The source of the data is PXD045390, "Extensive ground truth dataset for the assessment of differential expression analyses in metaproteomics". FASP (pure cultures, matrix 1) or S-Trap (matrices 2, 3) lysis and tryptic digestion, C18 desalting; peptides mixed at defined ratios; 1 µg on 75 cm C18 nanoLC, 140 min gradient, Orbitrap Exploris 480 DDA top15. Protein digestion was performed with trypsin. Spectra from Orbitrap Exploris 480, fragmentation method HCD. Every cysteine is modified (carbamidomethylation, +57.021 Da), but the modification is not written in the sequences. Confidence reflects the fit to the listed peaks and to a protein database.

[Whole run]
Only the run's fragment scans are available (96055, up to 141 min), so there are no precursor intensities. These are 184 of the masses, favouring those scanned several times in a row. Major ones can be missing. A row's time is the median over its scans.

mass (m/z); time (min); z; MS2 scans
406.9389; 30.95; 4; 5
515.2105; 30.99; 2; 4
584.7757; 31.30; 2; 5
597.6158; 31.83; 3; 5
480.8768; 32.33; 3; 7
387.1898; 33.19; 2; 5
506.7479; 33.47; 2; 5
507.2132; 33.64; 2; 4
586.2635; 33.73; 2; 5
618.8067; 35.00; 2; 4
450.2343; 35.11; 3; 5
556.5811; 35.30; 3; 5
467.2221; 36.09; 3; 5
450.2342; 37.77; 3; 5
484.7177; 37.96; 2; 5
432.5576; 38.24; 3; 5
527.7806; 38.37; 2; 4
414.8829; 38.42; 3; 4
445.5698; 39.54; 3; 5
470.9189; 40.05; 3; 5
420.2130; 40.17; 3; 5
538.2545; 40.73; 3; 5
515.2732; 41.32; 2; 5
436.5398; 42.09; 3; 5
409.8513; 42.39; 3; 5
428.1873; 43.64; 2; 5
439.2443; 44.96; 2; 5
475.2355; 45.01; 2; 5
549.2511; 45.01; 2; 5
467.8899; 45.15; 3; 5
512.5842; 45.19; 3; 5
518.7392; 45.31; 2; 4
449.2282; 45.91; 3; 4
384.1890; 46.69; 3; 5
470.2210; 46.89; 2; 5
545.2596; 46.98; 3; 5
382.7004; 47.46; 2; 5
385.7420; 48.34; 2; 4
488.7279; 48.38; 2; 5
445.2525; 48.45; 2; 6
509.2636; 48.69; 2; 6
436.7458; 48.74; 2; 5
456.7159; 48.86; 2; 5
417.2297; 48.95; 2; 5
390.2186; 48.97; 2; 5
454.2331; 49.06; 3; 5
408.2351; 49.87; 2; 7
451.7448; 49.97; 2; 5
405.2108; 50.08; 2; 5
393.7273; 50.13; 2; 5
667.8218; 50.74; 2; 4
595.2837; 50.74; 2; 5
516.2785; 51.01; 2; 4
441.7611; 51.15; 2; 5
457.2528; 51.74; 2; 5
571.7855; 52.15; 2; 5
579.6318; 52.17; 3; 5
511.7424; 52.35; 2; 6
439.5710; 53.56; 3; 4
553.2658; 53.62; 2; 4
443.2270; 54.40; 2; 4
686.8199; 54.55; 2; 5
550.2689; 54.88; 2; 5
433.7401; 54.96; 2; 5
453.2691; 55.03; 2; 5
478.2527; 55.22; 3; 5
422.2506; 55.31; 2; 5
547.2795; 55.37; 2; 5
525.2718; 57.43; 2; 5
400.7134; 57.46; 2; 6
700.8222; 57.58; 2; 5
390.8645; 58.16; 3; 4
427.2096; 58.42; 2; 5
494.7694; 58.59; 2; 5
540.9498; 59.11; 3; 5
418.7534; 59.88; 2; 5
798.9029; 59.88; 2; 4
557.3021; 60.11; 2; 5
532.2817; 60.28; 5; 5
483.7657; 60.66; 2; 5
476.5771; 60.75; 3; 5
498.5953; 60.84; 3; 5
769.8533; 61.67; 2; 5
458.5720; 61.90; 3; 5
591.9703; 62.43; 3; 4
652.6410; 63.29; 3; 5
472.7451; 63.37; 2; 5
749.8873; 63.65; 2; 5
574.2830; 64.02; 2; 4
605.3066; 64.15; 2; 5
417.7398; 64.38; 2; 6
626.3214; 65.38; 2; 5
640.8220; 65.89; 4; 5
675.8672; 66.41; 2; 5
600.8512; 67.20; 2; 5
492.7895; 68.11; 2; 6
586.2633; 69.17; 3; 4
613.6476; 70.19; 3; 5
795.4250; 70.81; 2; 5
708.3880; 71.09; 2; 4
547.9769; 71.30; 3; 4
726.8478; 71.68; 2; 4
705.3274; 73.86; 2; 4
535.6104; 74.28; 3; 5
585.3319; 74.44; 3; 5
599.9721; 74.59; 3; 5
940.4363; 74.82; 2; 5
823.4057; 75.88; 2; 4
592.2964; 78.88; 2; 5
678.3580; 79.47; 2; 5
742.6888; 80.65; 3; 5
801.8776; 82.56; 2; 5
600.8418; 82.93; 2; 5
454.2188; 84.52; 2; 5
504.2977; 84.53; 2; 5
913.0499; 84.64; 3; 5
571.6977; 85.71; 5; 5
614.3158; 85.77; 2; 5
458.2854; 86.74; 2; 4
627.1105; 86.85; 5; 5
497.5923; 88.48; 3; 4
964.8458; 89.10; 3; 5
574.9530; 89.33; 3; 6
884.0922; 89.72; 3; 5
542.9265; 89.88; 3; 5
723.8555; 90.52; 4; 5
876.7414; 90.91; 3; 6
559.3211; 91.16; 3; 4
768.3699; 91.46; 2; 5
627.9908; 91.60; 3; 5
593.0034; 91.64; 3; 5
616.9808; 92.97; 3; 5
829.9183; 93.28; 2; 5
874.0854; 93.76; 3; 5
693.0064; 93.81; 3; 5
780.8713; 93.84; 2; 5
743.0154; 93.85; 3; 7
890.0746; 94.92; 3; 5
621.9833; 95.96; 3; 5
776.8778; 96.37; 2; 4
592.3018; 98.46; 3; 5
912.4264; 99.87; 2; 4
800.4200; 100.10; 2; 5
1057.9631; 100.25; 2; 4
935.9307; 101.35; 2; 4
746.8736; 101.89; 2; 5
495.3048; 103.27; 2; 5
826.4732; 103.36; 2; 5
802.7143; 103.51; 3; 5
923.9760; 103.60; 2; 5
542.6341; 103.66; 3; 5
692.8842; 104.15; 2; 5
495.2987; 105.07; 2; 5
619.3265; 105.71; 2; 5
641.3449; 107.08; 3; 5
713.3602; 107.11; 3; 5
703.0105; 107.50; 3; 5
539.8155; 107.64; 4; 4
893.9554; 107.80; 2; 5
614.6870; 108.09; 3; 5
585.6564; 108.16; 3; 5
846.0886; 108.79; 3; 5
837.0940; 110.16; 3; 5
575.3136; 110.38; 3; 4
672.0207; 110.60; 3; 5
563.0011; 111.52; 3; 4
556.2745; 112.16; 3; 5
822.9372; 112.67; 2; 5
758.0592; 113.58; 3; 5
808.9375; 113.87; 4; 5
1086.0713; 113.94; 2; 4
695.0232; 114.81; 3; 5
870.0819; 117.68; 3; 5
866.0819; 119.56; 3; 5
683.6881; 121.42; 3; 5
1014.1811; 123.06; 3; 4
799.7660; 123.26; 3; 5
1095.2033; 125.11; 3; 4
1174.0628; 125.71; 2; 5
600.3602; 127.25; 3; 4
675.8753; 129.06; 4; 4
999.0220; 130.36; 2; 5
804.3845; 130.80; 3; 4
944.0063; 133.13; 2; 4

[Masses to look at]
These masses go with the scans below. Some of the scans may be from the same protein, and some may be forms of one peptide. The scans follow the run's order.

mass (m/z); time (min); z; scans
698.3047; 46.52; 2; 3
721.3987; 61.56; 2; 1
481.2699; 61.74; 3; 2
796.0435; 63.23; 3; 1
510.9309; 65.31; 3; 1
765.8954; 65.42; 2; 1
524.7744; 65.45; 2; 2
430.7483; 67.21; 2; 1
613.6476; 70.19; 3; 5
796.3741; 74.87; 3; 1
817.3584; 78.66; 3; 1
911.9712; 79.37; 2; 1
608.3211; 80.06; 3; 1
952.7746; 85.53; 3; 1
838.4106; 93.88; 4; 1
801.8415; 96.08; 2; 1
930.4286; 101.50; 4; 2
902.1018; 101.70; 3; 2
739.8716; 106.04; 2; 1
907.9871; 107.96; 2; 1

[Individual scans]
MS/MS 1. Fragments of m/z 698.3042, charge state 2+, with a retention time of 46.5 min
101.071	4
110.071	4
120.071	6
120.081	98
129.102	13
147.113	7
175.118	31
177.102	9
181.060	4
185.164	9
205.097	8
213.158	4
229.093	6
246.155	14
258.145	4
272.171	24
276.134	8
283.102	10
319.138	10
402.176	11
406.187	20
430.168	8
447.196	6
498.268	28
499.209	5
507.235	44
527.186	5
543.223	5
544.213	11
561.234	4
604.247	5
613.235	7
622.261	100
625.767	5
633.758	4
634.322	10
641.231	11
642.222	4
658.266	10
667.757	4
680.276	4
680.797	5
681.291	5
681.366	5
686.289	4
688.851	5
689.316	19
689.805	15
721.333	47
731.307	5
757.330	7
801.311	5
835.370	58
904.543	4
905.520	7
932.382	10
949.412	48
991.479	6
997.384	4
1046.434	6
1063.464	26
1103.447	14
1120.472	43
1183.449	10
Peak assignments:
| m/z | ion |
|---|---|
| 101.07 | a_2 |
| 120.08 | imm. F |
| 175.12 | y_1 |
| 177.10 | internal GF-CO |
| 205.10 | internal GF |
| 229.09 | internal NN |
| 246.16 | y_2 |
| 276.13 | b_3 |
| 319.14 | internal FGN |
| 406.19 | y_3 |
| 430.17 | b_5-NH3 |
| 447.20 | b_5 |
| 507.24 | y_4 |
| 543.22 | b_6-H2O |
| 544.21 | b_6-NH3 |
| 561.23 | b_6 |
| 604.25 | y_5-H2O |
| 622.26 | y_5 |
| 625.77 | y_11-NH3++ |
| 658.27 | b_7-NH3 |
| 721.33 | y_6 |
| 757.33 | b_8-NH3 |
| 835.37 | y_7 |
| 932.38 | y_8-NH3 |
| 949.41 | y_8 |
| 1046.43 | y_9-NH3 |
| 1063.46 | y_9 |
| 1103.45 | y_10-NH3 |
| 1120.47 | y_10 |
Sequences that fit:
1. AGFGNNNVDTCAR, 99%
Protein: NAD-dependent formate dehydrogenase alpha subunit (fdsA, Q1MB07, Rhizobium johnstonii)

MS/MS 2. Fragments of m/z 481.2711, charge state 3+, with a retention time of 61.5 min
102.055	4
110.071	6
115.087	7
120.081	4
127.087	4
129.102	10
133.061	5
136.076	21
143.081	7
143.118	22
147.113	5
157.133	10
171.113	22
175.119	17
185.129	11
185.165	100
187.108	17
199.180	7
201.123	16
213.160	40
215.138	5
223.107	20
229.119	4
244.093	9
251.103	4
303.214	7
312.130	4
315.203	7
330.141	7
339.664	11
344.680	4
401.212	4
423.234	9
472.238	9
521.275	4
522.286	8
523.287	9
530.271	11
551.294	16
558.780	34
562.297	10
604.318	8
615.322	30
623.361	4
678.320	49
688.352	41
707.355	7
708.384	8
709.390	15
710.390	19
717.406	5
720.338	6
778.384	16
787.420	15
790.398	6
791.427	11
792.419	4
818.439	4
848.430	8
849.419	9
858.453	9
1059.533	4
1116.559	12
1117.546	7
Peak assignments:
| m/z | ion |
|---|---|
| 110.07 | imm. H |
| 120.08 | imm. F |
| 143.12 | internal LG-CO |
| 171.11 | internal LG |
| 175.12 | y_1 |
| 185.17 | a_2 |
| 213.16 | b_2 |
| 344.68 | y_5++ |
| 423.23 | y_3 |
| 530.27 | y_10++ |
| 551.29 | y_4 |
| 558.78 | y_11++ |
| 615.32 | y_12++ |
| 688.35 | y_5 |
| 787.42 | y_6 |
| 858.45 | y_7 |
| 1059.53 | y_10 |
| 1116.56 | y_11 |
Sequences that fit:
1. VILGGGSAVHQFTR, 99%
Protein: Acyl-[acyl-carrier-protein]--UDP-N-acetylglucosamine O-acyltransferase (lpxA, Q1MH44, Rhizobium johnstonii)

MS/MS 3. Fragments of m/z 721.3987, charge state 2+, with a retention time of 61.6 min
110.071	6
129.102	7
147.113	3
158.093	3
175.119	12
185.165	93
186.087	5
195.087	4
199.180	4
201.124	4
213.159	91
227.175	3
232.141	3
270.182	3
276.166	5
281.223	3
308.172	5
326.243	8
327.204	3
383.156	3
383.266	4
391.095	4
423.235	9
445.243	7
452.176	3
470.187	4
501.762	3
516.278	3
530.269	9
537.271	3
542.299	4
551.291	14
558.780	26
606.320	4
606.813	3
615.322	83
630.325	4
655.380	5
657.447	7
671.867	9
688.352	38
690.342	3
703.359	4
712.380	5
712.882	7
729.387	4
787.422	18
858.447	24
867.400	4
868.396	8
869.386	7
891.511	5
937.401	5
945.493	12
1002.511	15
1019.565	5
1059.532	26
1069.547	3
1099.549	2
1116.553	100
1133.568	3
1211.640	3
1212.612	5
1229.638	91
The same neutral mass as scan 2, at another charge and at about the same time. Shared peaks include that scan's y_4, y_5, y_6, y_10, y_10++, y_11, y_11++ and y_12++.
Peak assignments:
| m/z | ion |
|---|---|
| 110.07 | imm. H |
| 158.09 | y_1-NH3 |
| 175.12 | y_1 |
| 185.17 | a_2 |
| 199.18 | internal IL-CO |
| 213.16 | b_2 |
| 227.18 | internal IL |
| 276.17 | y_2 |
| 308.17 | internal AVH |
| 326.24 | b_3 |
| 383.27 | b_4 |
| 423.24 | y_3 |
| 501.76 | y_9++ |
| 530.27 | y_10++ |
| 551.29 | y_4 |
| 558.78 | y_11++ |
| 606.32 | y_12-H2O++ |
| 606.81 | y_12-NH3++ |
| 615.32 | y_12++ |
| 655.38 | b_8 |
| 671.87 | y_13++ |
| 688.35 | y_5 |
| 712.88 | precursor-NH3++ |
| 787.42 | y_6 |
| 891.51 | b_10 |
| 945.49 | y_8 |
| 1002.51 | y_9 |
| 1019.57 | b_11 |
| 1059.53 | y_10 |
| 1116.55 | y_11 |
| 1212.61 | y_12-NH3 |
| 1229.64 | y_12 |
Sequences that fit:
1. VILGGGSAVHQFTR, 99%
Protein: Acyl-[acyl-carrier-protein]--UDP-N-acetylglucosamine O-acyltransferase (lpxA, Q1MH44, Rhizobium johnstonii)

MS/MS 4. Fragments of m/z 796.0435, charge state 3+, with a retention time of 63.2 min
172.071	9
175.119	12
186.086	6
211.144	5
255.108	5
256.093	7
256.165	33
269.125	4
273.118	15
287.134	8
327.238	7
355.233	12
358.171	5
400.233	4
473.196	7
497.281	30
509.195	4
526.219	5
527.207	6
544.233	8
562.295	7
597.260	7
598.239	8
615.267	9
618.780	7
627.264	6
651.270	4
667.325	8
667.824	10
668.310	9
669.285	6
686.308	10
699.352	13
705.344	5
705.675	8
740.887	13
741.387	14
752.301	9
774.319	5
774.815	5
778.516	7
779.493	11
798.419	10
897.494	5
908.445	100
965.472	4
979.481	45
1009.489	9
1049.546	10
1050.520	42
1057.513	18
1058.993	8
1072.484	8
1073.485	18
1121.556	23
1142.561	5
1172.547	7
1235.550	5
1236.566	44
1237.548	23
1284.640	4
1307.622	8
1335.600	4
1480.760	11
Peak assignments:
| m/z | ion |
|---|---|
| 172.07 | b_2 |
| 175.12 | y_1 |
| 255.11 | b_3-H2O |
| 256.09 | b_3-NH3 |
| 273.12 | b_3 |
| 526.22 | b_6-H2O |
| 527.21 | b_6-NH3 |
| 544.23 | b_6 |
| 562.30 | y_5 |
| 699.35 | y_6 |
| 705.34 | y_20+++ |
| 705.68 | y_20+++ isotope |
| 740.89 | y_14++ |
| 741.39 | y_14++ isotope |
| 798.42 | y_7 |
| 897.49 | y_8 |
| 965.47 | y_18++ |
| 1057.51 | y_20++ |
| 1142.56 | y_10 |
| 1284.64 | y_12 |
| 1480.76 | y_14 |
Sequences that fit:
1. NGTPSSCTTPVAANMVVHTQTGR, 99%
Protein: NAD-dependent formate dehydrogenase alpha subunit (fdsA, Q1MB07, Rhizobium johnstonii)
Probable co-eluting peptide: AALVYGQM(+15.99)NEPPGAR, charge 2, m/z 795.39; its peaks: b_3 256.17, b_4 355.23, y_5 497.28, y_10 1072.48, y_11 1235.55

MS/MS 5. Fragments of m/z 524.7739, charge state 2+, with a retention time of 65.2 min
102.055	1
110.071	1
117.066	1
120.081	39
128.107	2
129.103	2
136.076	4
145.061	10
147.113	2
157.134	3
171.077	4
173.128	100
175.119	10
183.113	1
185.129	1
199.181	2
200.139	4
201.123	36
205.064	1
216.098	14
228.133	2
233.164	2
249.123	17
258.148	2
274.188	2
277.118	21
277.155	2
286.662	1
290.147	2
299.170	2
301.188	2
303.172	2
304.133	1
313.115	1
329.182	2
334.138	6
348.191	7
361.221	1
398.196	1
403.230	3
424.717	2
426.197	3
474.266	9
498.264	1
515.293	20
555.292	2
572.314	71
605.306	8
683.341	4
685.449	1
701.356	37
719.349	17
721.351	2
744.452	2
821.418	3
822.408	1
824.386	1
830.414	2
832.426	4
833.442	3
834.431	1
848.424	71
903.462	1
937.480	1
Peak assignments:
| m/z | ion |
|---|---|
| 102.06 | imm. E |
| 120.08 | imm. F |
| 173.13 | a_2 |
| 175.12 | y_1 |
| 183.11 | b_2-H2O |
| 201.12 | b_2 |
| 249.12 | internal FE-CO |
| 258.15 | y_5++ |
| 274.19 | y_2 |
| 277.12 | internal FE |
| 286.66 | y_6++ |
| 334.14 | internal FEG |
| 348.19 | b_3 |
| 361.22 | y_3 |
| 424.72 | y_8++ |
| 498.26 | y_5-NH3 |
| 515.29 | y_5 |
| 555.29 | y_6-NH3 |
| 572.31 | y_6 |
| 683.34 | y_7-H2O |
| 701.36 | y_7 |
| 830.41 | y_8-H2O |
| 848.42 | y_8 |
Sequences that fit:
1. SIFEGPGSVR, 99%
Protein: Acyl-[acyl-carrier-protein]--UDP-N-acetylglucosamine O-acyltransferase (lpxA, Q1MH44, Rhizobium johnstonii)
Probable co-eluting peptide: SGALNMALDR, charge 2, m/z 524.27; its peaks: b_2 145.06, b_3 216.10, y_2 290.15, b_4 329.18, y_3 403.23, y_4 474.27, y_5 605.31, y_6 719.35

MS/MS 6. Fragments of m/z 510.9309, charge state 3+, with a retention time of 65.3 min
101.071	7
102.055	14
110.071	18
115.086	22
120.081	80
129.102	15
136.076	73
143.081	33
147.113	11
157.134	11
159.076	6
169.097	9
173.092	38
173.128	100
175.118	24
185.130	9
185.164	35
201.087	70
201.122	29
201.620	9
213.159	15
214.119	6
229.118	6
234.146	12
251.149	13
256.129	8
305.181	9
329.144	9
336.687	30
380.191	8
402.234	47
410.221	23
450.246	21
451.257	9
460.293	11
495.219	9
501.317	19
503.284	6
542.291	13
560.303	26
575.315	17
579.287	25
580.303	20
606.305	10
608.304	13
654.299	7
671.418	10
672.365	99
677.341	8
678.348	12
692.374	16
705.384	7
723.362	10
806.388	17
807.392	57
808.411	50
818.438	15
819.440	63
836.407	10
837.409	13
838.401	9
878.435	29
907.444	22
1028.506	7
Peak assignments:
| m/z | ion |
|---|---|
| 102.06 | imm. E |
| 110.07 | imm. H |
| 129.10 | y_1-H2O |
| 136.08 | imm. Y |
| 147.11 | y_1 |
| 173.13 | a_2 |
| 201.12 | b_2 |
| 201.62 | y_4++ |
| 234.15 | y_2 |
| 256.13 | internal GTP |
| 305.18 | y_3 |
| 380.19 | internal IHE |
| 402.23 | y_4 |
| 495.22 | internal HEID |
| 503.28 | y_5 |
| 542.29 | y_6-H2O |
| 560.30 | y_6 |
| 580.30 | b_5 |
| 723.36 | y_7 |
| 808.41 | b_7 |
| 838.40 | y_8 |
| 1028.51 | b_9 |
Sequences that fit:
1. SLIHEIDYGTPASK, 99%
Protein: NAD-dependent formate dehydrogenase alpha subunit (fdsA, Q1MB07, Rhizobium johnstonii)

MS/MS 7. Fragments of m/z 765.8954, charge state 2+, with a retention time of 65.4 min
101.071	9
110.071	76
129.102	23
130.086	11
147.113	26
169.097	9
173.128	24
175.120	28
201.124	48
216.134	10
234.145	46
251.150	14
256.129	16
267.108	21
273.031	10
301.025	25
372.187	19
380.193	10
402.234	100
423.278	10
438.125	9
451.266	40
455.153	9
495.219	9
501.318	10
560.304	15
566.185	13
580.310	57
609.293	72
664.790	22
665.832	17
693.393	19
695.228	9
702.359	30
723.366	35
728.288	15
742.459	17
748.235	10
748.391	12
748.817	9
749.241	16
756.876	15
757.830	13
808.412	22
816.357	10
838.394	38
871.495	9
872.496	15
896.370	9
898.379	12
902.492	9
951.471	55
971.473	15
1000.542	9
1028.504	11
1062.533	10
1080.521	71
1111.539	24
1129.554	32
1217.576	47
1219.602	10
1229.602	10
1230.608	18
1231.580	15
The same neutral mass as scan 6, in a different charge state and at about the same time. Shared peaks include that scan's b_7, b_9, y_1, y_2, y_4, y_6, y_7 and y_8.
Peak assignments:
| m/z | ion |
|---|---|
| 110.07 | imm. H |
| 129.10 | y_1-H2O |
| 130.09 | y_1-NH3 |
| 147.11 | y_1 |
| 169.10 | internal PA |
| 173.13 | a_2 |
| 201.12 | b_2 |
| 216.13 | y_2-H2O |
| 234.15 | y_2 |
| 251.15 | internal IH |
| 256.13 | internal GTP |
| 267.11 | internal HE |
| 380.19 | internal IHE |
| 402.23 | y_4 |
| 451.27 | b_4 |
| 495.22 | internal HEID |
| 560.30 | y_6 |
| 580.31 | b_5 |
| 609.29 | y_11++ |
| 665.83 | y_12++ |
| 693.39 | b_6 |
| 723.37 | y_7 |
| 808.41 | b_7 |
| 838.39 | y_8 |
| 951.47 | y_9 |
| 1028.50 | b_9 |
| 1080.52 | y_10 |
| 1111.54 | b_10-H2O |
| 1129.55 | b_10 |
| 1217.58 | y_11 |
Sequences that fit:
1. SLIHEIDYGTPASK, 99%
Protein: NAD-dependent formate dehydrogenase alpha subunit (fdsA, Q1MB07, Rhizobium johnstonii)

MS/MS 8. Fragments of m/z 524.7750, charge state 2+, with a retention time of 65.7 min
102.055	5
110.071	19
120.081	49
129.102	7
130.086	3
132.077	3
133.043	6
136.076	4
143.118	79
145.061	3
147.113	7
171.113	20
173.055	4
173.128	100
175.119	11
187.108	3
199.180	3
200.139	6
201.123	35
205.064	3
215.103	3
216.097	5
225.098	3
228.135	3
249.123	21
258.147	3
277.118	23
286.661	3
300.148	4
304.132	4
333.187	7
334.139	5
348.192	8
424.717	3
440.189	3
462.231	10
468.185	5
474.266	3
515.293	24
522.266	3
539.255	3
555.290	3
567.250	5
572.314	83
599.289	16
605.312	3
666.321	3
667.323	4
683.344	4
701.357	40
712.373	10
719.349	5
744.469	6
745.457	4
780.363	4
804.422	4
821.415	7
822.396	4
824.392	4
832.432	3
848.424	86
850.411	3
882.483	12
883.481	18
The same precursor as scan 5 and at about the same time. Shared peaks include that scan's y_1, y_5, y_5++, y_6, y_6++, y_7, y_8 and y_8++.
Peak assignments:
| m/z | ion |
|---|---|
| 102.06 | imm. E |
| 120.08 | imm. F |
| 145.06 | internal GS |
| 173.13 | a_2 |
| 175.12 | y_1 |
| 187.11 | internal SV |
| 201.12 | b_2 |
| 249.12 | internal FE-CO |
| 258.15 | y_5++ |
| 277.12 | internal FE |
| 286.66 | y_6++ |
| 334.14 | internal FEG |
| 348.19 | b_3 |
| 424.72 | y_8++ |
| 515.29 | y_5 |
| 555.29 | y_6-NH3 |
| 572.31 | y_6 |
| 683.34 | y_7-H2O |
| 701.36 | y_7 |
| 848.42 | y_8 |
Sequences that fit:
1. SIFEGPGSVR, 99%
Protein: Acyl-[acyl-carrier-protein]--UDP-N-acetylglucosamine O-acyltransferase (lpxA, Q1MH44, Rhizobium johnstonii)
Probable co-eluting peptide: AVDGASHVVNCVGILHETGR, charge 4, m/z 523.52; its peaks: b_2 171.11, y_3 333.19, y_4 462.23, y_5 599.29, y_6 712.37, y_8 882.48

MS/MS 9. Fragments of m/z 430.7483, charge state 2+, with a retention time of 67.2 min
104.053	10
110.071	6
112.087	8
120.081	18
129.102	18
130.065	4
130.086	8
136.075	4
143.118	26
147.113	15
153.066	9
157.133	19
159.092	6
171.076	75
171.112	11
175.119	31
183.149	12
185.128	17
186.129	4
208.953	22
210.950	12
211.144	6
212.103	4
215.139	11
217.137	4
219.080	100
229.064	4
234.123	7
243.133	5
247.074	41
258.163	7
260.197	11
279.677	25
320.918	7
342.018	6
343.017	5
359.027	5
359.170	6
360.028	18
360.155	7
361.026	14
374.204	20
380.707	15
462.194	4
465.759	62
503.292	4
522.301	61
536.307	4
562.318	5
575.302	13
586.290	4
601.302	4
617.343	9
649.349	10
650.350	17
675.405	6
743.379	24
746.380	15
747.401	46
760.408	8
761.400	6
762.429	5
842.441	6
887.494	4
Peak assignments:
| m/z | ion |
|---|---|
| 120.08 | imm. F |
| 129.10 | y_1-H2O |
| 130.09 | y_1-NH3 |
| 147.11 | y_1 |
| 183.15 | a_2 |
| 211.14 | b_2 |
| 374.20 | y_6++ |
| 536.31 | y_4 |
| 650.35 | y_5 |
| 747.40 | y_6 |
Sequences that fit:
1. IPNFIEK, 85%
2. something else, 15%
Protein: Methyltransferase (RL2064, Q1MHK7, Rhizobium johnstonii)

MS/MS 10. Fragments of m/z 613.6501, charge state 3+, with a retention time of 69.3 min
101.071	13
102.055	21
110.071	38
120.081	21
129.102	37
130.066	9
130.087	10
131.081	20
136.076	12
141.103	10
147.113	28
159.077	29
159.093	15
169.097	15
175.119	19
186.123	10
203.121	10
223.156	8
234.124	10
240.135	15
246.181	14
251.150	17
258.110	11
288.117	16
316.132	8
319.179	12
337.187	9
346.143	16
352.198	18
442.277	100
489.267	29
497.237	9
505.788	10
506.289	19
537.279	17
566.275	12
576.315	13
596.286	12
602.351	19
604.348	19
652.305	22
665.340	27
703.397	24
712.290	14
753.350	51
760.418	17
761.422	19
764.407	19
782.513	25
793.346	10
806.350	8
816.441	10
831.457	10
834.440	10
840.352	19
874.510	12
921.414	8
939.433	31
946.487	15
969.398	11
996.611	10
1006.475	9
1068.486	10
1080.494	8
Peak assignments:
| m/z | ion |
|---|---|
| 102.06 | imm. E |
| 110.07 | imm. H |
| 129.10 | y_1-H2O |
| 130.09 | y_1-NH3 |
| 147.11 | y_1 |
| 223.16 | a_2 |
| 246.18 | y_2 |
| 251.15 | b_2 |
| 316.13 | internal PM(+15.99)A |
| 352.20 | y_7++ |
| 489.27 | y_5 |
| 566.28 | b_5 |
| 602.35 | y_6 |
| 665.34 | b_6 |
| 703.40 | y_7 |
| 764.41 | b_7 |
| 831.46 | y_9 |
| 946.49 | y_10 |
Sequences that fit:
1. IHPM(+15.99)AVVEDGATIGEGVK, 99%
Protein: Acyl-[acyl-carrier-protein]--UDP-N-acetylglucosamine O-acyltransferase (lpxA, Q1MH44, Rhizobium johnstonii)

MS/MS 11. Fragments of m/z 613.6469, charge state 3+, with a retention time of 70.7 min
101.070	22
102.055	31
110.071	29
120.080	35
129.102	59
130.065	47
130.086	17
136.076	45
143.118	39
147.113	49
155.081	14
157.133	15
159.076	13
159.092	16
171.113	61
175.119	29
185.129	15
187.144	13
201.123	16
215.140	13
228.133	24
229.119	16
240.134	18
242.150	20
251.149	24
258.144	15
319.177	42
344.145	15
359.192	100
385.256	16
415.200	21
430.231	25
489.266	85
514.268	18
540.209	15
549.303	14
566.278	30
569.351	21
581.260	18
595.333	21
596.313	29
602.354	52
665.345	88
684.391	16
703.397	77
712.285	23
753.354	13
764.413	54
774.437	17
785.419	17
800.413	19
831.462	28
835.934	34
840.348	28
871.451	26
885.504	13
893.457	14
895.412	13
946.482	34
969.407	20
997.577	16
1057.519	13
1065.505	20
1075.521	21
The same precursor as scan 10. The peaks in common include that scan's b_6, b_7, y_1, y_5, y_6, y_7, y_9 and y_10.
Peak assignments:
| m/z | ion |
|---|---|
| 102.06 | imm. E |
| 110.07 | imm. H |
| 129.10 | y_1-H2O |
| 130.09 | y_1-NH3 |
| 147.11 | y_1 |
| 251.15 | b_2 |
| 344.15 | internal VED |
| 415.20 | internal PM(+15.99)AV |
| 489.27 | y_5 |
| 514.27 | internal PM(+15.99)AVV |
| 566.28 | b_5 |
| 602.35 | y_6 |
| 665.35 | b_6 |
| 703.40 | y_7 |
| 764.41 | b_7 |
| 774.44 | y_8 |
| 831.46 | y_9 |
| 893.46 | b_8 |
| 946.48 | y_10 |
| 1057.52 | y_11-H2O |
| 1065.51 | b_10 |
| 1075.52 | y_11 |
Sequences that fit:
1. IHPM(+15.99)AVVEDGATIGEGVK, 99%
Protein: Acyl-[acyl-carrier-protein]--UDP-N-acetylglucosamine O-acyltransferase (lpxA, Q1MH44, Rhizobium johnstonii)

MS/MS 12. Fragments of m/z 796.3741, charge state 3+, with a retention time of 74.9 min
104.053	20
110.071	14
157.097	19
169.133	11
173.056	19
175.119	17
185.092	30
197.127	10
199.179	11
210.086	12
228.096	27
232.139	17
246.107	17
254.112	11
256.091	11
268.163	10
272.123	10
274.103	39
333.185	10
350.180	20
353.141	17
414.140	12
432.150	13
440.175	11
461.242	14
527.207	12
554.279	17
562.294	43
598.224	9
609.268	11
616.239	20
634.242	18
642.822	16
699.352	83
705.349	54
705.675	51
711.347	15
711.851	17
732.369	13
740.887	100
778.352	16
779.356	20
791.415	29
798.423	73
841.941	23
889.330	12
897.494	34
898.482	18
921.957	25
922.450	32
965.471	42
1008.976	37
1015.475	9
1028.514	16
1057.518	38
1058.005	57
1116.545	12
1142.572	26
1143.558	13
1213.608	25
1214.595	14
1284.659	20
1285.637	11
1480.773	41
Relative to scan 4, this peptide measures about 0.99 Da heavier. Shared peaks include scan 4's y_7, y_8, y_10, y_12, y_14, y_14++, y_18++ and y_20++. Moved by the same mass: that scan's b_3 to 274.10.
Peak assignments:
| m/z | ion |
|---|---|
| 104.05 | imm. M |
| 110.07 | imm. H |
| 157.10 | internal PS-CO |
| 169.13 | internal PV-CO |
| 173.06 | b_2 |
| 175.12 | y_1 |
| 185.09 | internal PS |
| 197.13 | internal PV |
| 232.14 | y_2 |
| 246.11 | a_3 |
| 254.11 | internal PSS-H2O |
| 256.09 | b_3-H2O |
| 268.16 | internal PVA |
| 272.12 | internal PSS |
| 274.10 | b_3 |
| 333.19 | y_3 |
| 350.18 | y_6++ |
| 353.14 | b_4-H2O |
| 440.18 | b_5-H2O |
| 461.24 | y_4 |
| 527.21 | b_6-H2O |
| 562.29 | y_5 |
| 642.82 | y_12++ |
| 699.35 | y_6 |
| 732.37 | y_14-NH3++ |
| 740.89 | y_14++ |
| 791.42 | y_15++ |
| 798.42 | y_7 |
| 841.94 | y_16++ |
| 889.33 | b_9-H2O |
| 897.49 | y_8 |
| 921.96 | y_17++ |
| 922.45 | y_17++ isotope |
| 965.47 | y_18++ |
| 1008.98 | y_19++ |
| 1028.51 | y_9 |
| 1057.52 | y_20++ |
| 1142.57 | y_10 |
| 1213.61 | y_11 |
| 1284.66 | y_12 |
| 1480.77 | y_14 |
Sequences that fit:
1. N(+0.98)GTPSSCTTPVAANMVVHTQTGR, 98%
Protein: NAD-dependent formate dehydrogenase alpha subunit (fdsA, Q1MB07, Rhizobium johnstonii)

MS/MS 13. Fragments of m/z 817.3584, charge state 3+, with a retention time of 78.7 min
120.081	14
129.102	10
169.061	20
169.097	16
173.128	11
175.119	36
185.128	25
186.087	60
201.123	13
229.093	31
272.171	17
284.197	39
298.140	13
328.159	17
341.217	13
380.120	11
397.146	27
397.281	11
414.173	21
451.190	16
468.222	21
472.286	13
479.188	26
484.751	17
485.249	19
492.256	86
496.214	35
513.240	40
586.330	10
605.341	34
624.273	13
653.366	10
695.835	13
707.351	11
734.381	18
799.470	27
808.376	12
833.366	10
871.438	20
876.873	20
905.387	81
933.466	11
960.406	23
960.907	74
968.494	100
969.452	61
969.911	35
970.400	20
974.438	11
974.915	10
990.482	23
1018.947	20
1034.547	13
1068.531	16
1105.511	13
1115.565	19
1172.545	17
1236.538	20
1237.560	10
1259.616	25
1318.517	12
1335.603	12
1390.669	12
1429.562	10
Peak assignments:
| m/z | ion |
|---|---|
| 120.08 | imm. F |
| 169.06 | b_2-NH3 |
| 175.12 | y_1 |
| 186.09 | b_2 |
| 229.09 | internal NN |
| 328.16 | internal NNV |
| 397.15 | b_4-NH3 |
| 414.17 | b_4 |
| 484.75 | y_8++ |
| 485.25 | a_5 |
| 492.26 | y_4 |
| 496.21 | b_5-NH3 |
| 513.24 | b_5 |
| 605.34 | y_5 |
| 624.27 | b_6-NH3 |
| 695.84 | y_12++ |
| 734.38 | y_6 |
| 833.37 | y_14++ |
| 871.44 | y_7 |
| 876.87 | y_15++ |
| 905.39 | y_16++ |
| 960.41 | y_17-H2O++ |
| 960.91 | y_17-NH3++ |
| 968.49 | y_8 |
| 1018.95 | y_18++ |
| 1115.57 | y_9 |
| 1259.62 | y_11 |
| 1390.67 | y_12 |
Sequences that fit:
1. GQNNVQGSCDMGSFPHELPGYR, 99%
Protein: NAD-dependent formate dehydrogenase alpha subunit (fdsA, Q1MB07, Rhizobium johnstonii)

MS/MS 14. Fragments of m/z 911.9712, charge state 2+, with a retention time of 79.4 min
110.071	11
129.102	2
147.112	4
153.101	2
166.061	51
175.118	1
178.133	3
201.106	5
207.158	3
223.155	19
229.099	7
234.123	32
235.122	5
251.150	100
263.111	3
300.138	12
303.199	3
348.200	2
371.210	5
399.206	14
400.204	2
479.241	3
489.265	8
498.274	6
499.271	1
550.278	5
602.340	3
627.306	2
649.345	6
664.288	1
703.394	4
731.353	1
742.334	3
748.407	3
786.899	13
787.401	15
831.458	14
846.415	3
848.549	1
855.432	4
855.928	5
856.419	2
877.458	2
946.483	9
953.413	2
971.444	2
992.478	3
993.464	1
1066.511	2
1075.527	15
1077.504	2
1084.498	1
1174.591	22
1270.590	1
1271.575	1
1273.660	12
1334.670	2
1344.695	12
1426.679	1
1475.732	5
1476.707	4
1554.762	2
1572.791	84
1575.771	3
Relative to scan 11, this peptide measures about 15.99 Da lighter. The peaks in common include that scan's b_2, y_1, y_5, y_6, y_7, y_9, y_10 and y_11. Shifted by that mass: that scan's b_5 to 550.28, b_6 to 649.35, b_7 to 748.41, b_8 to 877.46.
Peak assignments:
| m/z | ion |
|---|---|
| 110.07 | imm. H |
| 129.10 | y_1-H2O |
| 147.11 | y_1 |
| 201.11 | internal PM-CO |
| 223.16 | a_2 |
| 229.10 | internal PM |
| 251.15 | b_2 |
| 300.14 | internal PMA |
| 303.20 | y_3 |
| 348.20 | b_3 |
| 399.21 | internal PMAV |
| 479.24 | b_4 |
| 489.27 | y_5 |
| 498.27 | internal PMAVV |
| 550.28 | b_5 |
| 602.34 | y_6 |
| 649.35 | b_6 |
| 703.39 | y_7 |
| 748.41 | b_7 |
| 786.90 | y_16++ |
| 787.40 | y_16++ isotope |
| 831.46 | y_9 |
| 846.42 | y_17-H2O++ |
| 855.43 | y_17++ |
| 855.93 | y_17++ isotope |
| 877.46 | b_8 |
| 946.48 | y_10 |
| 992.48 | b_9 |
| 1075.53 | y_11 |
| 1174.59 | y_12 |
| 1273.66 | y_13 |
| 1334.67 | b_13 |
| 1344.70 | y_14 |
| 1475.73 | y_15 |
| 1554.76 | y_16-H2O |
| 1572.79 | y_16 |
Sequences that fit:
1. IHPMAVVEDGATIGEGVK, 99%
Protein: Acyl-[acyl-carrier-protein]--UDP-N-acetylglucosamine O-acyltransferase (lpxA, Q1MH44, Rhizobium johnstonii)

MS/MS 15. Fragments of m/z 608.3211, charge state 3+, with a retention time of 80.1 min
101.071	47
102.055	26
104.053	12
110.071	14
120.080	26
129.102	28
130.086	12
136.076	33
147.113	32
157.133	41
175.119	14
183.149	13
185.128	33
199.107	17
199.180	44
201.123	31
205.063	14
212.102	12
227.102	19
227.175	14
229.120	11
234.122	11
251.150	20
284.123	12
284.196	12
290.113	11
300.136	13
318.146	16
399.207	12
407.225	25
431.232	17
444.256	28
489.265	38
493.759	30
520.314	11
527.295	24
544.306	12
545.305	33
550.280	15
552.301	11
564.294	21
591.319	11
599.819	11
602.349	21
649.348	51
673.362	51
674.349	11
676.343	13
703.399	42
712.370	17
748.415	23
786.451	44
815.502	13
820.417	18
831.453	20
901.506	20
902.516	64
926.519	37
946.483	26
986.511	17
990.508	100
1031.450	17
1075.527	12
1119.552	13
Same neutral mass as scan 14, at another charge. The peaks in common include that scan's b_7, y_1, y_5, y_6, y_7, y_9, y_10 and y_11.
Peak assignments:
| m/z | ion |
|---|---|
| 102.06 | imm. E |
| 104.05 | imm. M |
| 110.07 | imm. H |
| 129.10 | y_1-H2O |
| 130.09 | y_1-NH3 |
| 147.11 | y_1 |
| 251.15 | b_2 |
| 300.14 | internal PMA |
| 399.21 | internal PMAV |
| 407.23 | y_9-H2O++ |
| 489.27 | y_5 |
| 550.28 | b_5 |
| 602.35 | y_6 |
| 649.35 | b_6 |
| 703.40 | y_7 |
| 748.42 | b_7 |
| 831.45 | y_9 |
| 946.48 | y_10 |
| 1075.53 | y_11 |
Sequences that fit:
1. IHPMAVVEDGATIGEGVK, 90%
Protein: Acyl-[acyl-carrier-protein]--UDP-N-acetylglucosamine O-acyltransferase (lpxA, Q1MH44, Rhizobium johnstonii)
Probable co-eluting peptide: LLGM(+15.99)IQTPATR, charge 2, m/z 608.84; its peaks: y_1 175.12, b_2 227.18, b_3 284.20, b_4 431.23, y_4 444.26, y_5 545.31, y_6 673.36, y_7 786.45, y_9 990.51

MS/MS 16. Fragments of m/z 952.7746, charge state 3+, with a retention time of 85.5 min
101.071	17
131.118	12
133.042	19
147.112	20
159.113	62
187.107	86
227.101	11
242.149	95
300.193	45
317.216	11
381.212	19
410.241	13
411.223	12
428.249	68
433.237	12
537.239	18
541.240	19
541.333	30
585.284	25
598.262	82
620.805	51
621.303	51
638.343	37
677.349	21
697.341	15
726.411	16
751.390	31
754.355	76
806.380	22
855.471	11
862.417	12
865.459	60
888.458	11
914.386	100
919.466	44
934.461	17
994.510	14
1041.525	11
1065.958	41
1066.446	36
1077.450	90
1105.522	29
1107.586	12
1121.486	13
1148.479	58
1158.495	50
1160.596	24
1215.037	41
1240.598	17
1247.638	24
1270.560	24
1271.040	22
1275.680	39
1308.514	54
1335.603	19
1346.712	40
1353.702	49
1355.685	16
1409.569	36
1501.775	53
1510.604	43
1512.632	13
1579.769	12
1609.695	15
Peak assignments:
| m/z | ion |
|---|---|
| 101.07 | imm. Q |
| 133.04 | imm. C(cam) |
| 147.11 | y_1 |
| 159.11 | a_2 |
| 187.11 | b_2 |
| 227.10 | internal PE |
| 242.15 | internal IQ |
| 300.19 | b_3 |
| 381.21 | y_3 |
| 410.24 | b_4-H2O |
| 411.22 | b_4-NH3 |
| 428.25 | b_4 |
| 541.24 | y_4 |
| 541.33 | b_5 |
| 598.26 | y_5 |
| 621.30 | internal PEHSAV |
| 697.34 | y_6 |
| 726.41 | b_7 |
| 754.36 | y_7 |
| 914.39 | y_8 |
| 1065.96 | y_19++ |
| 1077.45 | y_9 |
| 1121.49 | y_20-NH3++ |
| 1148.48 | y_10 |
| 1158.50 | y_21++ |
| 1215.04 | y_22++ |
| 1247.64 | b_12 |
| 1270.56 | y_23-NH3++ |
| 1308.51 | y_11 |
| 1335.60 | y_24++ |
| 1346.71 | b_13 |
| 1409.57 | y_12 |
| 1510.60 | y_13 |
| 1609.70 | y_14 |
Sequences that fit:
1. SVIQIGQPEHSAVTTCAYCGVGCSFK, 99%
Protein: NAD-dependent formate dehydrogenase alpha subunit (fdsA, Q1MB07, Rhizobium johnstonii)
Probable co-eluting peptide: NVGHEPHVDLAALPEPALEPAHAGSGIR, charge 3, m/z 952.16; its peaks: b_5 537.24, y_9 865.46, y_10 994.51, y_11 1107.59, b_12 1240.60, y_13 1275.68, y_15 1501.78

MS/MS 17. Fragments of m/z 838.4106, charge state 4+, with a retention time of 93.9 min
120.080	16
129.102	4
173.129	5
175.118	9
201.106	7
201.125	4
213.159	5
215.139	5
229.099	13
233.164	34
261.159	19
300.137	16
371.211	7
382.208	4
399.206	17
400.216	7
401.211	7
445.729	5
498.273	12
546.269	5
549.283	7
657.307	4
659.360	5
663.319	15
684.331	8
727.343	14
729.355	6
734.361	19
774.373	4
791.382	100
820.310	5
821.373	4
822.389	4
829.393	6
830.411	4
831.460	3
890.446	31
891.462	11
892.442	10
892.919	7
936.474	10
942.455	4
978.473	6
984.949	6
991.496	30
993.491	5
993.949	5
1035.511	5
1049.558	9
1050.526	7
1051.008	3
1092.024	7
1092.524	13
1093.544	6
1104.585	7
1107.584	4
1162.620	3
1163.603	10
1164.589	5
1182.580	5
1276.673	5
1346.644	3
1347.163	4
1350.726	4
Peak assignments:
| m/z | ion |
|---|---|
| 120.08 | imm. F |
| 173.13 | internal TV-CO |
| 175.12 | y_1 |
| 201.11 | internal PM-CO |
| 201.13 | internal TV |
| 215.14 | internal TL |
| 229.10 | internal PM |
| 233.16 | a_2 |
| 261.16 | b_2 |
| 300.14 | internal PMA |
| 399.21 | internal PMAV |
| 445.73 | y_8++ |
| 498.27 | internal PMAVV |
| 549.28 | y_4 |
| 659.36 | b_6 |
| 663.32 | y_5 |
| 734.36 | y_6 |
| 774.37 | y_14-NH3++ |
| 791.38 | y_7 |
| 890.45 | y_8 |
| 991.50 | y_9 |
| 1104.59 | y_10 |
| 1182.58 | y_22++ |
| 1346.64 | y_26++ |
Sequences that fit:
1. IFPMAVVGGDPQSVHHGGEETTLTVGANCTIR, 90%
Protein: Acyl-[acyl-carrier-protein]--UDP-N-acetylglucosamine O-acyltransferase (lpxA, Q1MH44, Rhizobium johnstonii)

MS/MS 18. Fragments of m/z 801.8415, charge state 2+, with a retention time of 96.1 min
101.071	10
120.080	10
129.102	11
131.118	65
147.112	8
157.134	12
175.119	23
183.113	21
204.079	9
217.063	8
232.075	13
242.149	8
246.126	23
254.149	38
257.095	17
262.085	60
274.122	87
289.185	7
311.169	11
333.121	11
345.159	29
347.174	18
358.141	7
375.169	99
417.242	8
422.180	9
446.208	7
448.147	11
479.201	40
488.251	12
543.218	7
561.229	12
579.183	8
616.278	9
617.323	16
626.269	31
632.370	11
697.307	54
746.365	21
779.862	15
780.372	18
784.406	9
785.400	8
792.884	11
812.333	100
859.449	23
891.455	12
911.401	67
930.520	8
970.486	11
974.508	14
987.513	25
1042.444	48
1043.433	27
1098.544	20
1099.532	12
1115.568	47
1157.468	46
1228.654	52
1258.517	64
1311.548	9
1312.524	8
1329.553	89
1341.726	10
Peak assignments:
| m/z | ion |
|---|---|
| 120.08 | imm. F |
| 175.12 | y_1 |
| 204.08 | internal CA-CO |
| 232.08 | internal CA |
| 246.13 | a_2 |
| 274.12 | b_2 |
| 333.12 | internal CAT |
| 345.16 | b_3 |
| 422.18 | y_3 |
| 446.21 | b_4 |
| 448.15 | internal CATD |
| 479.20 | y_4 |
| 543.22 | b_5-H2O |
| 561.23 | b_5 |
| 626.27 | y_5 |
| 697.31 | y_6 |
| 812.33 | y_7 |
| 911.40 | y_8 |
| 1042.44 | y_9 |
| 1157.47 | y_10 |
| 1258.52 | y_11 |
| 1311.55 | y_12-H2O |
| 1312.52 | y_12-NH3 |
| 1329.55 | y_12 |
Sequences that fit:
1. LCATDMVDAFGSCR, 99%
Protein: NAD-dependent formate dehydrogenase alpha subunit (fdsA, Q1MB07, Rhizobium johnstonii)
Probable co-eluting peptide: M(+15.99)NIIQQLEAEQAAK, charge 2, m/z 801.91; its peaks: y_1 147.11, b_2 262.09, y_3 289.19, b_3 375.17, y_4 417.24, b_4 488.25, y_6 617.32, y_7 746.37, y_8 859.45, y_9 987.51, y_10 1115.57, y_11 1228.65, y_12 1341.73

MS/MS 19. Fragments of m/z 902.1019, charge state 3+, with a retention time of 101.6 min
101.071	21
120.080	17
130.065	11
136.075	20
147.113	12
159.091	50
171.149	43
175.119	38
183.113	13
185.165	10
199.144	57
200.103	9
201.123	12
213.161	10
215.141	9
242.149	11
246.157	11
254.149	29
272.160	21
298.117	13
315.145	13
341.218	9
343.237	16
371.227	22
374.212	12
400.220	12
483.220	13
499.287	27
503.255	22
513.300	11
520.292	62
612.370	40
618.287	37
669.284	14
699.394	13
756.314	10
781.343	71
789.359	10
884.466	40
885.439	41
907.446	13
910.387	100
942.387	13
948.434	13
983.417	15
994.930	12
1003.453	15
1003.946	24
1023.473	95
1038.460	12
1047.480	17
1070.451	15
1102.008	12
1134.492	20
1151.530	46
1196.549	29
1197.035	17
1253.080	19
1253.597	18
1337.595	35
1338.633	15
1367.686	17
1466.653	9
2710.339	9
Peak assignments:
| m/z | ion |
|---|---|
| 101.07 | imm. Q |
| 136.08 | imm. Y |
| 159.09 | imm. W |
| 175.12 | y_1 |
| 183.11 | b_2-H2O |
| 200.10 | internal QA |
| 201.12 | b_2 |
| 242.15 | internal QI |
| 246.16 | y_2 |
| 254.15 | b_3-H2O |
| 272.16 | b_3 |
| 315.15 | internal WQ |
| 341.22 | internal VQI |
| 371.23 | b_4 |
| 374.21 | y_3 |
| 400.22 | internal TAVQ |
| 499.29 | b_5 |
| 503.26 | y_4 |
| 612.37 | b_6 |
| 618.29 | y_5 |
| 699.39 | b_7 |
| 781.34 | y_6 |
| 910.39 | y_7 |
| 994.93 | y_17-NH3++ |
| 1003.45 | y_17++ |
| 1003.95 | y_17++ isotope |
| 1023.47 | y_8 |
| 1038.46 | y_18-NH3++ |
| 1134.49 | y_9-NH3 |
| 1151.53 | y_9 |
| 1337.60 | y_10 |
| 1367.69 | b_14 |
| 1466.65 | y_11 |
Sequences that fit:
1. VTAVQISPSNGPSEWQLEYDEQAR, 99%
Protein: NAD-dependent formate dehydrogenase alpha subunit (fdsA, Q1MB07, Rhizobium johnstonii)

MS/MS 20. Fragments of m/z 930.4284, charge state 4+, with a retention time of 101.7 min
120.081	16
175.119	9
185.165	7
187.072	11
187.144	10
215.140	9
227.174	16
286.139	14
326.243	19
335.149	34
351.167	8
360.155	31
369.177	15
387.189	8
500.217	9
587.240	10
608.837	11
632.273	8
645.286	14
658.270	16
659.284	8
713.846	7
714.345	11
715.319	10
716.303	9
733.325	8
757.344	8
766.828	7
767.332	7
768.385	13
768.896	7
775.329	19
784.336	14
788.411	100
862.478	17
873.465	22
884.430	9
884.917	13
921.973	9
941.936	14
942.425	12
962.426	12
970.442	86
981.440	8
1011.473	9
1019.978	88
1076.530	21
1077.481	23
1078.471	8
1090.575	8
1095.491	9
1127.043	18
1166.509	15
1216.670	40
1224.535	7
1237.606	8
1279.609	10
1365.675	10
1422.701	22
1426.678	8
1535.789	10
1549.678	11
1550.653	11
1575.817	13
Peak assignments:
| m/z | ion |
|---|---|
| 120.08 | imm. F |
| 175.12 | y_1 |
| 187.07 | b_2 |
| 187.14 | internal TI-CO |
| 215.14 | internal TI |
| 286.14 | b_3 |
| 335.15 | y_2 |
| 369.18 | b_4-H2O |
| 387.19 | b_4 |
| 500.22 | b_5-H2O |
| 587.24 | y_4 |
| 632.27 | b_6 |
| 658.27 | y_5 |
| 713.85 | y_12++ |
| 714.35 | y_12++ isotope |
| 715.32 | b_7-H2O |
| 716.30 | b_7-NH3 |
| 733.33 | b_7 |
| 757.34 | y_6 |
| 884.43 | y_15++ |
| 941.94 | y_16++ |
| 962.43 | b_10 |
| 970.44 | y_17++ |
| 981.44 | y_8 |
| 1011.47 | y_18-NH3++ |
| 1019.98 | y_18++ |
| 1076.53 | y_19++ |
| 1077.48 | y_9-H2O |
| 1095.49 | y_9 |
| 1127.04 | y_20++ |
| 1166.51 | y_10 |
| 1224.54 | b_12 |
| 1279.61 | y_11 |
| 1426.68 | y_12 |
| 1549.68 | b_16-H2O |
| 1550.65 | b_16-NH3 |
Sequences that fit:
1. EGVTMNTGTADFGGQTIVGDNNLFLANSHVAHDCR, 99%
Protein: Acyl-[acyl-carrier-protein]--UDP-N-acetylglucosamine O-acyltransferase (lpxA, Q1MH44, Rhizobium johnstonii)

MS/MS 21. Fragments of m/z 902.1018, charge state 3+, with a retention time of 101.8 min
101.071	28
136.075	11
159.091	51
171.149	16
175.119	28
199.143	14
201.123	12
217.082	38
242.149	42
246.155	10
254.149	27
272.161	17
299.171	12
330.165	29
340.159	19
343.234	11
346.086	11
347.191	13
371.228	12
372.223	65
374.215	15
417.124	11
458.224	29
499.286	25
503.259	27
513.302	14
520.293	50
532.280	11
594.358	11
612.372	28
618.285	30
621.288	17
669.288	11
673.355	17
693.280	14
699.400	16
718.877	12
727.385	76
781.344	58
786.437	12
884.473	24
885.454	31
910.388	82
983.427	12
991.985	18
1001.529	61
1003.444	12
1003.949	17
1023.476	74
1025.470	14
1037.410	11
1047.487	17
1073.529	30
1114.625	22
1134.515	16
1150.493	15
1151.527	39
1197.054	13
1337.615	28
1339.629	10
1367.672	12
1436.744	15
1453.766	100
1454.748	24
The same precursor as scan 19 and at about the same time. Recurring here: that scan's y_4, y_5, y_6, y_7, y_8, y_9, y_10 and y_17++.
Peak assignments:
| m/z | ion |
|---|---|
| 101.07 | imm. Q |
| 136.08 | imm. Y |
| 159.09 | imm. W |
| 175.12 | y_1 |
| 201.12 | b_2 |
| 246.16 | y_2 |
| 254.15 | b_3-H2O |
| 272.16 | b_3 |
| 299.17 | internal AVQ |
| 343.23 | a_4 |
| 371.23 | b_4 |
| 374.22 | y_3 |
| 499.29 | b_5 |
| 503.26 | y_4 |
| 594.36 | b_6-H2O |
| 612.37 | b_6 |
| 618.29 | y_5 |
| 699.40 | b_7 |
| 781.34 | y_6 |
| 910.39 | y_7 |
| 1003.44 | y_17++ |
| 1003.95 | y_17++ isotope |
| 1023.48 | y_8 |
| 1134.52 | y_9-NH3 |
| 1151.53 | y_9 |
| 1337.62 | y_10 |
| 1367.67 | b_14 |
Sequences that fit:
1. VTAVQISPSNGPSEWQLEYDEQAR, 99%
Protein: NAD-dependent formate dehydrogenase alpha subunit (fdsA, Q1MB07, Rhizobium johnstonii)

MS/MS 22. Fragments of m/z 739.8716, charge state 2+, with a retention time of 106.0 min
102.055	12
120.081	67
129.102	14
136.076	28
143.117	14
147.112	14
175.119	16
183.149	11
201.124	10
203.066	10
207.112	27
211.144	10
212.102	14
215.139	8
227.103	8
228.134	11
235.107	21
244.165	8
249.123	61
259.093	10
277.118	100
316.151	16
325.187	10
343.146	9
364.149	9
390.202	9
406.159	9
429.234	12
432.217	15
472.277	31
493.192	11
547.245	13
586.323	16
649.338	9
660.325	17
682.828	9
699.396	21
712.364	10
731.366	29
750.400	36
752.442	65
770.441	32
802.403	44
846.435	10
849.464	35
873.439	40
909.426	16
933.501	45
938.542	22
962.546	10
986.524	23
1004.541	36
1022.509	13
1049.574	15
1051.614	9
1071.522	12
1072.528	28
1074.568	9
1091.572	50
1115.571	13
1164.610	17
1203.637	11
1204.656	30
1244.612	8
Peak assignments:
| m/z | ion |
|---|---|
| 120.08 | imm. F |
| 129.10 | y_1-H2O |
| 147.11 | y_1 |
| 183.15 | a_2 |
| 211.14 | b_2 |
| 325.19 | b_3 |
| 682.83 | y_13++ |
| 909.43 | y_9 |
| 1022.51 | y_10 |
Sequences that fit:
1. IPNMLDAAVDGSFK selected as M+1, 70%
2. something else, 30%
Protein: NAD-dependent formate dehydrogenase alpha subunit (fdsA, Q1MB07, Rhizobium johnstonii), if the peptide is right

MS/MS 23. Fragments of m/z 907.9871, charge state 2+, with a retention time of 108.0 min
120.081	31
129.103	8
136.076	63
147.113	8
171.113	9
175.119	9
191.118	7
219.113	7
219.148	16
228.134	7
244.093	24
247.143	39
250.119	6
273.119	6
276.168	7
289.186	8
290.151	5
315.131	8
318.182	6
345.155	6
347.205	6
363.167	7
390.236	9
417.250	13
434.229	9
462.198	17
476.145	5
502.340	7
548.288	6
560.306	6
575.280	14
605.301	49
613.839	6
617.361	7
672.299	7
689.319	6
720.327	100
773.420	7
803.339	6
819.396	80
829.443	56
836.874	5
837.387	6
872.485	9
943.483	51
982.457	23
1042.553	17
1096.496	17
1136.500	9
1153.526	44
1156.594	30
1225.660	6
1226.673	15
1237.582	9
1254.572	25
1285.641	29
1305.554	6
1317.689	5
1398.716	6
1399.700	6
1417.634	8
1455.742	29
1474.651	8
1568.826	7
Peak assignments:
| m/z | ion |
|---|---|
| 120.08 | imm. F |
| 129.10 | y_1-H2O |
| 147.11 | y_1 |
| 219.15 | a_2 |
| 247.14 | b_2 |
| 289.19 | y_3 |
| 318.18 | internal FIG |
| 390.24 | y_4 |
| 417.25 | b_4 |
| 617.36 | y_6 |
| 773.42 | b_7 |
| 829.44 | y_8 |
| 872.49 | b_8 |
| 943.48 | y_9 |
| 1042.55 | y_10 |
| 1156.59 | y_11 |
| 1285.64 | y_12 |
| 1398.72 | y_13 |
| 1455.74 | y_14 |
| 1568.83 | y_15 |
Sequences that fit:
1. VFIGLENVNPDNLTAAK, 99%
Protein: Methyltransferase (RL2064, Q1MHK7, Rhizobium johnstonii)
Probable co-eluting peptide: GDAFALNMDDPTGYTGNYVDGNSATR, charge 3, m/z 908.06; its peaks: y_1 175.12, b_3 244.09, y_2 276.17, y_3 347.21, b_5 462.20, b_6 575.28, y_6 605.30, y_7 720.33, y_8 819.40, y_9 982.46, y_10 1096.50, y_11 1153.53, y_12 1254.57, y_13 1417.63, y_14 1474.65

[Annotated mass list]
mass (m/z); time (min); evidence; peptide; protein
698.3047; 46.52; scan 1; AGFGNNNVDTCAR; fdsA
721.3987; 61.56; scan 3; VILGGGSAVHQFTR; lpxA
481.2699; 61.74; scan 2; VILGGGSAVHQFTR; lpxA
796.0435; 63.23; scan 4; NGTPSSCTTPVAANMVVHTQTGR; fdsA
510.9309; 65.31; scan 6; SLIHEIDYGTPASK; fdsA
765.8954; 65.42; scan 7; SLIHEIDYGTPASK; fdsA
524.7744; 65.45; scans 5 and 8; SIFEGPGSVR; lpxA
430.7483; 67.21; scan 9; IPNFIEK; Methyltransferase (Q1MHK7)
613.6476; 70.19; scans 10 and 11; IHPM(+15.99)AVVEDGATIGEGVK; lpxA
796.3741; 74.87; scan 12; N(+0.98)GTPSSCTTPVAANMVVHTQTGR; fdsA
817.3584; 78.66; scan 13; GQNNVQGSCDMGSFPHELPGYR; fdsA
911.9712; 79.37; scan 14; IHPMAVVEDGATIGEGVK; lpxA
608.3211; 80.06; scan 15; IHPMAVVEDGATIGEGVK; lpxA
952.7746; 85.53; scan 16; SVIQIGQPEHSAVTTCAYCGVGCSFK; fdsA
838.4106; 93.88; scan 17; IFPMAVVGGDPQSVHHGGEETTLTVGANCTIR; lpxA
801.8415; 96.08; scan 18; LCATDMVDAFGSCR; fdsA
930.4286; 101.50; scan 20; EGVTMNTGTADFGGQTIVGDNNLFLANSHVAHDCR; lpxA
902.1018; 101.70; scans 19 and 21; VTAVQISPSNGPSEWQLEYDEQAR; fdsA
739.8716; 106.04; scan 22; IPNMLDAAVDGSFK selected as M+1 (uncertain); fdsA, if the peptide is right
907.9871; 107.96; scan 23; VFIGLENVNPDNLTAAK; Methyltransferase (Q1MHK7)

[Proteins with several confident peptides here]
- Scans 1, 4, 6, 7, 12, 13, 16, 18, 19 and 21: 7 peptides of NAD-dependent formate dehydrogenase alpha subunit (fdsA, Q1MB07, Rhizobium johnstonii). These scans cover residues 2-15, 51-64, 74-96, 240-265, 369-381, 585-606 and 923-946 of its 959 residues. Scan 22 may belong here too.
- Scans 2, 3, 5, 8, 10, 11, 14, 15, 17 and 20: 5 peptides of Acyl-[acyl-carrier-protein]--UDP-N-acetylglucosamine O-acyltransferase (lpxA, Q1MH44, Rhizobium johnstonii). These scans cover residues 10-27, 64-130, 153-166 and 223-232 of its 272 residues.
- Scans 9 and 23: 2 peptides of Methyltransferase (RL2064, Q1MHK7, Rhizobium johnstonii). These scans cover residues 298-304 and 313-329 of its 589 residues.